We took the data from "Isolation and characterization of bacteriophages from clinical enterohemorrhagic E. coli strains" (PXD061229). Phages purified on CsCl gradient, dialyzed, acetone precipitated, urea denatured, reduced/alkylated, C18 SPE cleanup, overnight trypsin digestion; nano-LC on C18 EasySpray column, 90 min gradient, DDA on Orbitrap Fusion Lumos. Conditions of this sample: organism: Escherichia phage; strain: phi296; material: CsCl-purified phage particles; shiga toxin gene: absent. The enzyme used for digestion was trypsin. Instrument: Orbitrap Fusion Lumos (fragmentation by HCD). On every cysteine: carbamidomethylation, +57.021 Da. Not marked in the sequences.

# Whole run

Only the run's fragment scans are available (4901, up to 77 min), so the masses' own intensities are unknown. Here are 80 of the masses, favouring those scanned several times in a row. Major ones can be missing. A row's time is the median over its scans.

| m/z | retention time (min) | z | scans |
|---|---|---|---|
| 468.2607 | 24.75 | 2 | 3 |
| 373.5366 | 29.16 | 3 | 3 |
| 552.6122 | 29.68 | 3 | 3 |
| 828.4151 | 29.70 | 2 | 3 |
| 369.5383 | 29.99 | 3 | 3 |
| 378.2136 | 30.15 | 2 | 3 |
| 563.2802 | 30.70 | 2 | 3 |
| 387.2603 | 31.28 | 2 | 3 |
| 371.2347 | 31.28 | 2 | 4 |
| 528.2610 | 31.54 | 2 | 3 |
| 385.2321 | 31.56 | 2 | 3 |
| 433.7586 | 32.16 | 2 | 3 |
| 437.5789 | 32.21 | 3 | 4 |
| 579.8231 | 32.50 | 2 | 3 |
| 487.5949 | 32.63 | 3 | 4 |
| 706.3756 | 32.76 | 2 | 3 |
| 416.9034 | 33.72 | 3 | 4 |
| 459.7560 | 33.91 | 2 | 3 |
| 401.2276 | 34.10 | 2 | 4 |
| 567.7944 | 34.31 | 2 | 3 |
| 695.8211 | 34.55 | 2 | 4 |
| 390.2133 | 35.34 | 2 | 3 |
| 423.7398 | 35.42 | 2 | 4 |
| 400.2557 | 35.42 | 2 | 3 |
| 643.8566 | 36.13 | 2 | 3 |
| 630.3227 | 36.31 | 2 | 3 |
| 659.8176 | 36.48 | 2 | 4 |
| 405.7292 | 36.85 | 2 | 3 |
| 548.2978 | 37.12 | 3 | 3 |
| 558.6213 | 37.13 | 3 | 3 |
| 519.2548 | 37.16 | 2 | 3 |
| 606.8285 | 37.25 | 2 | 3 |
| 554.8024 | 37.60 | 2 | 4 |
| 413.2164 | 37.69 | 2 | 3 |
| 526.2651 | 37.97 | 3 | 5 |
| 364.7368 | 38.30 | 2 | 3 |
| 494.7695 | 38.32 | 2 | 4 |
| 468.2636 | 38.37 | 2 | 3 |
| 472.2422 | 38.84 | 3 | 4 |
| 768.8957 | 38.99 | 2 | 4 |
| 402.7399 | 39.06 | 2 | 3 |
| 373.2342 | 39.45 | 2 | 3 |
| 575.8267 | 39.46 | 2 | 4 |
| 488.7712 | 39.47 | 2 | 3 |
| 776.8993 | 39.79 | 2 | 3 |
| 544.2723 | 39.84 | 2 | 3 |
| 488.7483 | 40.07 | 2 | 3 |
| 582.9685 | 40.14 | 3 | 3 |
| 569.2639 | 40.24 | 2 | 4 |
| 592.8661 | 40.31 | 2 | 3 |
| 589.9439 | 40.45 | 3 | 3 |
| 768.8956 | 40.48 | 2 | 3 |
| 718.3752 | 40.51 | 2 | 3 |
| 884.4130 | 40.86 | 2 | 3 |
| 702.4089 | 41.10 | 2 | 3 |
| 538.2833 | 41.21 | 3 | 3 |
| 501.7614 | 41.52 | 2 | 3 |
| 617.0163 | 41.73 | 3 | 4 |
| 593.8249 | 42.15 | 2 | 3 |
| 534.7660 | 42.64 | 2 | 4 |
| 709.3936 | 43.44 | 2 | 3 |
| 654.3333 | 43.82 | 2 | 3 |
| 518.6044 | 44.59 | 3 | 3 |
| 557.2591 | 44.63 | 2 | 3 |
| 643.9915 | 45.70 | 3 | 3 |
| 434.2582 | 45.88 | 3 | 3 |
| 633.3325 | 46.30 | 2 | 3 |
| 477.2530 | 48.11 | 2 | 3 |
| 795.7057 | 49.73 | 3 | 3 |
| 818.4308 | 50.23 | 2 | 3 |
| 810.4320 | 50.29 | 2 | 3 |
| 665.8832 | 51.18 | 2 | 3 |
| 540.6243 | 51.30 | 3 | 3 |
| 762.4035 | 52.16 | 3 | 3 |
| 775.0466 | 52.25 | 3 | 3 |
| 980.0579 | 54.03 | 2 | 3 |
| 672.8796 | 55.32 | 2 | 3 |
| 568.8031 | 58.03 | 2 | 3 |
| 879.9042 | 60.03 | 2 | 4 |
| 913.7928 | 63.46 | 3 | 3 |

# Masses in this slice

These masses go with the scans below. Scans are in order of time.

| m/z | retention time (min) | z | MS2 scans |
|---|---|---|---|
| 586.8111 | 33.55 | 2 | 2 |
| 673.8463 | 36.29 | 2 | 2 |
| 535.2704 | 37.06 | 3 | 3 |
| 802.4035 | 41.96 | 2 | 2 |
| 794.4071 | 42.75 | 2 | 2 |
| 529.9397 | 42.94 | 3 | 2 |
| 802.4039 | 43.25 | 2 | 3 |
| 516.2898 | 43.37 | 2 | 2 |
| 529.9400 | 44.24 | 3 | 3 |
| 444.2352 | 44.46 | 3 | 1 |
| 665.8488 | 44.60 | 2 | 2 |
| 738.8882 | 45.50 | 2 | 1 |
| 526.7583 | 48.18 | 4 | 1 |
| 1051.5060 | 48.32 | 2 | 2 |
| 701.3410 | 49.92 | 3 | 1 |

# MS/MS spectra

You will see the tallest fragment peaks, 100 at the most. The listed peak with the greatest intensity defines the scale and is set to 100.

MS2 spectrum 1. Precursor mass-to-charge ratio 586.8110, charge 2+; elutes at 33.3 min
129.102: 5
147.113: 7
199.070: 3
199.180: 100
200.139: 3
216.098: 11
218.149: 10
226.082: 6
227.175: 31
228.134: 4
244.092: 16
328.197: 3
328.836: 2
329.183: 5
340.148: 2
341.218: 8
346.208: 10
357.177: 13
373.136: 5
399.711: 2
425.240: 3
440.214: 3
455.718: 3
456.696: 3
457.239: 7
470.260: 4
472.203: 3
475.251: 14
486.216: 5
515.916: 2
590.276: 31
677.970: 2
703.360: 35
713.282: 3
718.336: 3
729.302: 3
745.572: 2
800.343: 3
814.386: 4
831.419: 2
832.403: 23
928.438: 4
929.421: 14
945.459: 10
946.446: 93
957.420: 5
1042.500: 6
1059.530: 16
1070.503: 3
Proposed sequence: LLNELDEQAK [confident]
Ion assignments: y1 at 147.113; y2 at 218.149; y3 at 346.208; y4 at 475.251; y5 at 590.276; y6 at 703.360; y7 at 832.403; y8 at 946.446; y9 at 1059.530; b2 at 227.175; b3 at 341.218; b4 at 470.260; y1-H2O at 129.102; y2-H2O at 200.139; y3-H2O at 328.197; y3-NH3 at 329.183; y4-H2O at 457.239; y7-H2O at 814.386; y8-H2O at 928.438; y8-NH3 at 929.421; y9-NH3 at 1042.500; a2 at 199.180; int. NE-CO at 216.098; int. NE-H2O at 226.082; int. LN at 228.134; int. NE at 244.092; int. LNE at 357.177; int. DEQ at 373.136; int. NELD at 472.203; int. LDEQ at 486.216

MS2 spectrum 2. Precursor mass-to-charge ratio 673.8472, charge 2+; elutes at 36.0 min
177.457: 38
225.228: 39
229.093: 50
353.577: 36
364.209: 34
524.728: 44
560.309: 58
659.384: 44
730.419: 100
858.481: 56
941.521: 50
Proposed sequence: NNLM[+15.9949]QAVAVASGR [probable]
Ion assignments: y7 at 659.384; y8 at 730.419; y9 at 858.481; b2 at 229.093; y10-CH4SO at 941.521

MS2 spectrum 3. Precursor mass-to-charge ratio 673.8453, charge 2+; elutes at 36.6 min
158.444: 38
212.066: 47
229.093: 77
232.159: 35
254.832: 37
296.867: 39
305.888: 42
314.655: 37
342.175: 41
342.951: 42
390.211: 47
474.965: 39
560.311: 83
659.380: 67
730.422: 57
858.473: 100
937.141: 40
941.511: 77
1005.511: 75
Same precursor as scan 2. Recurring here: scan 2's b2, y7, y8 and y9.
Proposed sequence: NNLM[+15.9949]QAVAVASGR [confident]
Ion assignments: y4 at 390.211; y6 at 560.311; y7 at 659.380; y8 at 730.422; y9 at 858.473; y10 at 1005.511; b2 at 229.093; b3 at 342.175; y10-CH4SO at 941.511; b2-NH3 at 212.066

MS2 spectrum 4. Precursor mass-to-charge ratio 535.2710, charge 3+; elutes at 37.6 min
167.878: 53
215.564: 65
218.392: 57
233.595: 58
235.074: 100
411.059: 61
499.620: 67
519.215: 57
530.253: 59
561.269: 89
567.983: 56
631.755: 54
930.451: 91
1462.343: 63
Proposed sequence: SM[+15.9949]VNILTEQQEAPK [possible]
Ion assignments: y8 at 930.451; b2 at 235.074; b5 at 561.269

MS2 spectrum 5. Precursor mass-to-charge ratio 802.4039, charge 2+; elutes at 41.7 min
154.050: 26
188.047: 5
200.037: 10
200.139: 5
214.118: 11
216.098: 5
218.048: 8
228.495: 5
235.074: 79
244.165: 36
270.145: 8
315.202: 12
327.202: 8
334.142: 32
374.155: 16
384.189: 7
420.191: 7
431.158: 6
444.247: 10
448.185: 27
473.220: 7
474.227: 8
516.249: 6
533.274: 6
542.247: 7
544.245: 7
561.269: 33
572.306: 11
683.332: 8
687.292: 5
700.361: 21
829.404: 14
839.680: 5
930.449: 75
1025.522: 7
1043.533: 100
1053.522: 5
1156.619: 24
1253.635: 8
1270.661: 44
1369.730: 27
Proposed sequence: SM[+15.9949]VNILTEQQEAPK [confident]
Ion assignments: y2 at 244.165; y3 at 315.202; y4 at 444.247; y5 at 572.306; y6 at 700.361; y7 at 829.404; y8 at 930.449; y9 at 1043.533; y10 at 1156.619; y11 at 1270.661; y12 at 1369.730; b2 at 235.074; b3 at 334.142; b4 at 448.185; b5 at 561.269; y6-NH3 at 683.332; y9-H2O at 1025.522; y11-NH3 at 1253.635; b3-CH4SO at 270.145; b4-CH4SO at 384.189; b4-NH3 at 431.158; b5-NH3 at 544.245; a4 at 420.191; a5 at 533.274; int. VN at 214.118; int. VNI at 327.202

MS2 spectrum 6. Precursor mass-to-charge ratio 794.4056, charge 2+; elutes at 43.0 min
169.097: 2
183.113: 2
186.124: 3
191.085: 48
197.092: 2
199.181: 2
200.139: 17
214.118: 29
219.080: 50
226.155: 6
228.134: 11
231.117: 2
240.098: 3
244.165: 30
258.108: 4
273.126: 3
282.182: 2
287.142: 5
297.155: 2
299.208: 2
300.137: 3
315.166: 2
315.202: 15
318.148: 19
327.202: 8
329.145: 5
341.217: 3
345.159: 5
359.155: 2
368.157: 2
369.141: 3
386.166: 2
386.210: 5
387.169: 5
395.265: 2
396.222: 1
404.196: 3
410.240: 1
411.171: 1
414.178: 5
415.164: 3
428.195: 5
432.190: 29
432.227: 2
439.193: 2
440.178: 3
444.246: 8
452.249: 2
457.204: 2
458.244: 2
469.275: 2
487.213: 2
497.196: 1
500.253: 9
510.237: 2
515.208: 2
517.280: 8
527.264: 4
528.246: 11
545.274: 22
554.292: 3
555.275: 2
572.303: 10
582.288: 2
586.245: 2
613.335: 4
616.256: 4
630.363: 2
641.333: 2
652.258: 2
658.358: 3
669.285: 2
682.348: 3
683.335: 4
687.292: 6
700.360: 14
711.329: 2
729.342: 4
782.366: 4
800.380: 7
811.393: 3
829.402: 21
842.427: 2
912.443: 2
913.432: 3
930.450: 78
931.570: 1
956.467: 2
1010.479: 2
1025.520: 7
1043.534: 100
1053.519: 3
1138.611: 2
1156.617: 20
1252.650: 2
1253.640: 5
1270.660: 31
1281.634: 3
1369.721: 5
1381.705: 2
Relative to scan 5, the neutral mass is about 16.00 Da lighter. The peaks in common include scan 5's y5, y6, y7, y8, y9, y10, y11 and y12. Shifted by that mass: that scan's b2 to 219.080, b3 to 318.148, b4 to 432.190, b5 to 545.274.
Proposed sequence: SMVNILTEQQEAPK [confident]
Ion assignments: y2 at 244.165; y3 at 315.202; y4 at 444.246; y5 at 572.303; y6 at 700.360; y7 at 829.402; y8 at 930.450; y9 at 1043.534; y10 at 1156.617; y11 at 1270.660; y12 at 1369.721; b2 at 219.080; b3 at 318.148; b4 at 432.190; b5 at 545.274; b6 at 658.358; y2-H2O at 226.155; y5-H2O at 554.292; y5-NH3 at 555.275; y6-H2O at 682.348; y6-NH3 at 683.335; y7-H2O at 811.393; y8-H2O at 912.443; y8-NH3 at 913.432; y9-H2O at 1025.520; y10-H2O at 1138.611; y11-H2O at 1252.650; y11-NH3 at 1253.640; b3-H2O at 300.137; b4-H2O at 414.178; b4-NH3 at 415.164; b5-H2O at 527.264; b5-NH3 at 528.246; b6-NH3 at 641.333; a2 at 191.085; a4 at 404.196; a5 at 517.280; a6 at 630.363; int. AP at 169.097; int. VN-CO at 186.124; int. NI-CO at 200.139; int. VN at 214.118; int. NI at 228.134; int. MV at 231.117; int. EQ-H2O at 240.098; int. EQ at 258.108; int. VNI at 327.202; int. QEA at 329.145; int. NIL at 341.217; int. MVN at 345.159; int. TEQ at 359.155; int. EQQ-H2O at 368.157; int. EQQ at 386.166; int. QQEA at 457.204; int. MVNI at 458.244; int. TEQQ at 487.213; int. EQQE at 515.208

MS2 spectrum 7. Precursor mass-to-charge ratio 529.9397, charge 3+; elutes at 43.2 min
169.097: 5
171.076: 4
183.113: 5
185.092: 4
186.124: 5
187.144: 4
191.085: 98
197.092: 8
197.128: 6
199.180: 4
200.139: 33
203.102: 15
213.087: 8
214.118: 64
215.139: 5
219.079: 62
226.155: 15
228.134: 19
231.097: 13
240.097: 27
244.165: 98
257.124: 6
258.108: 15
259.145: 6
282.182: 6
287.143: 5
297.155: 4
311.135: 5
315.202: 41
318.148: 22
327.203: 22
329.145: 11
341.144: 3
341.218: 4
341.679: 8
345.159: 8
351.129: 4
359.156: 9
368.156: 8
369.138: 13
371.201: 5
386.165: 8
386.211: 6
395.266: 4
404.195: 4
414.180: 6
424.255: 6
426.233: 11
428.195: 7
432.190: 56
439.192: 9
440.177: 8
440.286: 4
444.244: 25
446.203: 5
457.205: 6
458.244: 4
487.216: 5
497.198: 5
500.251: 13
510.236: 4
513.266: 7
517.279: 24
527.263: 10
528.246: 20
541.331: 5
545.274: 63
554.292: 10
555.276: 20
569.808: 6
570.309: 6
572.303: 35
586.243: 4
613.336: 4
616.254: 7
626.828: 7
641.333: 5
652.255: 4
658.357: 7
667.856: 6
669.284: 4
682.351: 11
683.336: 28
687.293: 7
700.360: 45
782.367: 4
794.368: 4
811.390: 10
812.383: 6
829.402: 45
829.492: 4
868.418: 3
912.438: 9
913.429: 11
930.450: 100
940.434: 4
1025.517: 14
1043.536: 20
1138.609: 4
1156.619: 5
Same neutral mass as scan 6, in a different charge state and at about the same time. Recurring here: that scan's y3, y4, y5, y6, y7, y8, y9 and y10.
Proposed sequence: SMVNILTEQQEAPK [confident]
Ion assignments: y2 at 244.165; y3 at 315.202; y4 at 444.244; y5 at 572.303; y6 at 700.360; y7 at 829.402; y8 at 930.450; y9 at 1043.536; y10 at 1156.619; b2 at 219.079; b3 at 318.148; b4 at 432.190; b5 at 545.274; b6 at 658.357; y2-H2O at 226.155; y4-H2O at 426.233; y5-H2O at 554.292; y5-NH3 at 555.276; y6-H2O at 682.351; y6-NH3 at 683.336; y6-H2O^2+ at 341.679; y7-H2O at 811.390; y7-NH3 at 812.383; y8-H2O at 912.438; y8-NH3 at 913.429; y9-H2O at 1025.517; y9-H2O^2+ at 513.266; y10-H2O at 1138.609; y10-H2O^2+ at 569.808; y11-H2O^2+ at 626.828; b4-H2O at 414.180; b5-H2O at 527.263; b5-NH3 at 528.246; b6-NH3 at 641.333; a2 at 191.085; a4 at 404.195; a5 at 517.279; int. AP at 169.097; int. VN-CO at 186.124; int. LT-CO at 187.144; int. LT-H2O at 197.128; int. NI-CO at 200.139; int. TE-CO at 203.102; int. TE-H2O at 213.087; int. VN at 214.118; int. LT at 215.139; int. NI at 228.134; int. TE at 231.097; int. EQ-H2O at 240.097; int. QQ at 257.124; int. EQ at 258.108; int. QEA-H2O at 311.135; int. VNI at 327.203; int. QEA at 329.145; int. TEQ-H2O at 341.144; int. NIL at 341.218; int. MVN at 345.159; int. TEQ at 359.156; int. EQQ-H2O at 368.156; int. EQQ at 386.165; int. VNIL at 440.286; int. QQEA at 457.205; int. MVNI at 458.244; int. TEQQ at 487.216; y10-H2O^2+ isotope at 570.309

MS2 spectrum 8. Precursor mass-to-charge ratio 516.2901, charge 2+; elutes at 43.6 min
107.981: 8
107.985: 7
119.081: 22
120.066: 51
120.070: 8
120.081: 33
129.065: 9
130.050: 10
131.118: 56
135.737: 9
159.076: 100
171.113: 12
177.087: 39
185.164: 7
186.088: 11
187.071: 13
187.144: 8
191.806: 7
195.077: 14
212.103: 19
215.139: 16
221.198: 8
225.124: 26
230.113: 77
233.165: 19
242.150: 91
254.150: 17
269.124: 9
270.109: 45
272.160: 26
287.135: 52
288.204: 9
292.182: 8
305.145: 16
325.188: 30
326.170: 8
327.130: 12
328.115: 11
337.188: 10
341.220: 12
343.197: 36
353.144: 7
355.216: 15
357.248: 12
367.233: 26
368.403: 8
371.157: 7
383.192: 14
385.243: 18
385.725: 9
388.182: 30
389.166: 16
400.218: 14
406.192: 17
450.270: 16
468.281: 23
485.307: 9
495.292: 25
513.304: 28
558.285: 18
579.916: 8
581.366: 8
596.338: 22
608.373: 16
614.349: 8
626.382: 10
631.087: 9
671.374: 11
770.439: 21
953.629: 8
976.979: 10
Proposed sequence: LQTLGLTQGT [confident]
Ion assignments: y1 at 120.066; y2 at 177.087; y3 at 305.145; y4 at 406.192; b2 at 242.150; b3 at 343.197; b5 at 513.304; b6 at 626.382; y2-H2O at 159.076; y3-H2O at 287.135; y4-H2O at 388.182; y4-NH3 at 389.166; y6-H2O at 558.285; y7-H2O at 671.374; b2-NH3 at 225.124; b3-H2O at 325.188; b3-NH3 at 326.170; b5-H2O at 495.292; b6-H2O at 608.373; a5 at 485.307; int. LG at 171.113; int. QG at 186.088; int. TL-CO at 187.144; int. QT-H2O at 212.103; int. TL at 215.139; int. QT at 230.113; int. TLG-H2O at 254.150; int. TLG at 272.160; int. TLGL at 385.243; int. QTLG at 400.218

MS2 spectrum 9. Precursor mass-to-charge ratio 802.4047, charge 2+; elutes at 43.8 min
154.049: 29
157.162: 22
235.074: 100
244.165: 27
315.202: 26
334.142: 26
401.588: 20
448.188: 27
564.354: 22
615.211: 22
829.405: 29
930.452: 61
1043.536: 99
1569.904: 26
The same precursor as scan 5, but 2 min later. Recurring here: scan 5's b2, b3, b4, y2, y3, y7, y8 and y9.
Proposed sequence: SM[+15.9949]VNILTEQQEAPK [confident]
Ion assignments: y2 at 244.165; y3 at 315.202; y7 at 829.405; y8 at 930.452; y9 at 1043.536; b2 at 235.074; b3 at 334.142; b4 at 448.188

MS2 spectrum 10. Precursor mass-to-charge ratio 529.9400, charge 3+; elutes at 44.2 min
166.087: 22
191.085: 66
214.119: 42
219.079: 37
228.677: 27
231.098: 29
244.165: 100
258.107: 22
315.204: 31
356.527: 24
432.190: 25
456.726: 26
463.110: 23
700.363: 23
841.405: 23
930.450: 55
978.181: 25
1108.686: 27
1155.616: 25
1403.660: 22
Same precursor as scan 7. Recurring here: scan 7's b2, b4, y2, y3, y6 and y8.
Proposed sequence: SMVNILTEQQEAPK [probable]
Ion assignments: y2 at 244.165; y3 at 315.204; y6 at 700.363; y8 at 930.450; b2 at 219.079; b4 at 432.190; y8-H2O^2+ at 456.726; a2 at 191.085; int. VN at 214.119; int. TE at 231.098; int. EQ at 258.107

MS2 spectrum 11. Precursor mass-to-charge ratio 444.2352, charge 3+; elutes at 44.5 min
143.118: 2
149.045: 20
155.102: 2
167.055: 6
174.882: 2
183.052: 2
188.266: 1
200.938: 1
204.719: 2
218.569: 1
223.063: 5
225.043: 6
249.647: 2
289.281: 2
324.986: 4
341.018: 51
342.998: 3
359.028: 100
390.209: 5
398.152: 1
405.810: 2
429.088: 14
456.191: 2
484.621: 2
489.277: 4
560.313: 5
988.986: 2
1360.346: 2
Proposed sequence: NNLMQAVAVASGR [probable]
Ion assignments: y4 at 390.209; y5 at 489.277; y6 at 560.313; b4-NH3 at 456.191

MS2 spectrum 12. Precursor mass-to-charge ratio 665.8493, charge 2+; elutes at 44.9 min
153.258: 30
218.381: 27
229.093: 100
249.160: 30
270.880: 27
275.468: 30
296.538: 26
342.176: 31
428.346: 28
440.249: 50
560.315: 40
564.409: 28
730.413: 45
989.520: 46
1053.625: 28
Compared with scan 3, the neutral mass is about 15.99 Da lighter. Shared peaks include that scan's b2, b3, y6 and y8. Shifted by that mass: that scan's y10 to 989.520.
Proposed sequence: NNLMQAVAVASGR [probable]
Ion assignments: y6 at 560.315; y8 at 730.413; y10 at 989.520; b2 at 229.093; b3 at 342.176

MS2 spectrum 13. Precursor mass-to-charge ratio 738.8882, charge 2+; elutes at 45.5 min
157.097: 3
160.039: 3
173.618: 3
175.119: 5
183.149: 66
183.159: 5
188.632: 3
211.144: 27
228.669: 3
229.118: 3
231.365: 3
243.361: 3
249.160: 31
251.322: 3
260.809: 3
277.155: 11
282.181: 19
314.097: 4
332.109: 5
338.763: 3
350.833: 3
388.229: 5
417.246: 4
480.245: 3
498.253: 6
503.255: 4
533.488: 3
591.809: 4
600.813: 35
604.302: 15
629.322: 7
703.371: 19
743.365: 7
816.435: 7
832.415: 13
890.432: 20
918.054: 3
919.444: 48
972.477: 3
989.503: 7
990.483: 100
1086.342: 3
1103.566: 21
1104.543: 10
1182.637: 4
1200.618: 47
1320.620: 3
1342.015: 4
Proposed sequence: YLPIASEVTDVNR [confident]
Ion assignments: y1 at 175.119; y3 at 388.229; y4 at 503.255; y5 at 604.302; y6 at 703.371; y7 at 832.415; y8 at 919.444; y9 at 990.483; y10 at 1103.566; y11 at 1200.618; y11^2+ at 600.813; b2 at 277.155; y9-H2O at 972.477; y11-H2O^2+ at 591.809; a2 at 249.160; int. LP-CO at 183.149; int. LP at 211.144; int. EV at 229.118; int. PIA at 282.181; int. PIASE at 498.253

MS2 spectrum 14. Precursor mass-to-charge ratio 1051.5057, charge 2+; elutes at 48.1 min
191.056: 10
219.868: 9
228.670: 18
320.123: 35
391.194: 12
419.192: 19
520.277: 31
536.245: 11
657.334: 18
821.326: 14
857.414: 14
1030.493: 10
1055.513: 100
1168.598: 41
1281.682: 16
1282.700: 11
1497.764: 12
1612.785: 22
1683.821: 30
Proposed sequence: GDFVADDTILPTAEHPEFK [confident]
Ion assignments: y4 at 520.277; y5 at 657.334; y7 at 857.414; y9 at 1055.513; y10 at 1168.598; y11 at 1281.682; y13 at 1497.764; y14 at 1612.785; y15 at 1683.821; b3 at 320.123; b4 at 419.192; b8 at 821.326; a4 at 391.194; int. PTAEH at 536.245

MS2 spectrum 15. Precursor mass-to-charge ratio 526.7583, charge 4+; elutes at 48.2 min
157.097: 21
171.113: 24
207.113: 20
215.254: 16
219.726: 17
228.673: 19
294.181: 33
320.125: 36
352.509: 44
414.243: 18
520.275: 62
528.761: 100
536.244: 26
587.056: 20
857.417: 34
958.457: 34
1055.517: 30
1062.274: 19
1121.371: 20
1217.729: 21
Proposed sequence: GDFVADDTILPTAEHPEFK isolated at M+2 [probable]
Ion assignments: y2 at 294.181; y4 at 520.275; y7 at 857.417; y8 at 958.457; y9 at 1055.517; y9^3+ at 352.509; b3 at 320.125; int. VA at 171.113; int. PTAEH at 536.244

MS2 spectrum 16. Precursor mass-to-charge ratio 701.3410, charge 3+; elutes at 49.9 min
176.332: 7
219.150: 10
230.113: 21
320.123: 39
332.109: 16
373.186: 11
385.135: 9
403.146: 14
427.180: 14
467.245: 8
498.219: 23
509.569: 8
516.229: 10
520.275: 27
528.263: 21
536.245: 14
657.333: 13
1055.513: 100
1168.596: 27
The same neutral mass as scan 14, in a different charge state, but 2 min later. The peaks in common include scan 14's b3, y4, y5, y9 and y10.
Proposed sequence: GDFVADDTILPTAEHPEFK [probable]
Ion assignments: y4 at 520.275; y5 at 657.333; y9 at 1055.513; y9^2+ at 528.263; y10 at 1168.596; b3 at 320.123; int. DDT at 332.109; int. ADDT at 403.146; int. PTAEH at 536.245

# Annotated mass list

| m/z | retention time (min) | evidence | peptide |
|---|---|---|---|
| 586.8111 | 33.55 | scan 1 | LLNELDEQAK |
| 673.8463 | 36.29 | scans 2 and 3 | NNLM[+15.9949]QAVAVASGR |
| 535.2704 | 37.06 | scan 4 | SM[+15.9949]VNILTEQQEAPK (uncertain) |
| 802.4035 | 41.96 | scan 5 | SM[+15.9949]VNILTEQQEAPK |
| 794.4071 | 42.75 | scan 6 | SMVNILTEQQEAPK |
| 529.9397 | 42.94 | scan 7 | SMVNILTEQQEAPK |
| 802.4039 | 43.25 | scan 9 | SM[+15.9949]VNILTEQQEAPK |
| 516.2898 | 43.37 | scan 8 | LQTLGLTQGT |
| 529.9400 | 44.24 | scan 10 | SMVNILTEQQEAPK |
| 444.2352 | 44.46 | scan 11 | NNLMQAVAVASGR |
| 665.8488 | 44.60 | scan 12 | NNLMQAVAVASGR |
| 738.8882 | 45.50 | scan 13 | YLPIASEVTDVNR |
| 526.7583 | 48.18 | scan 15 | GDFVADDTILPTAEHPEFK isolated at M+2 |
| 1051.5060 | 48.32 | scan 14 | GDFVADDTILPTAEHPEFK |
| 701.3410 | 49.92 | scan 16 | GDFVADDTILPTAEHPEFK |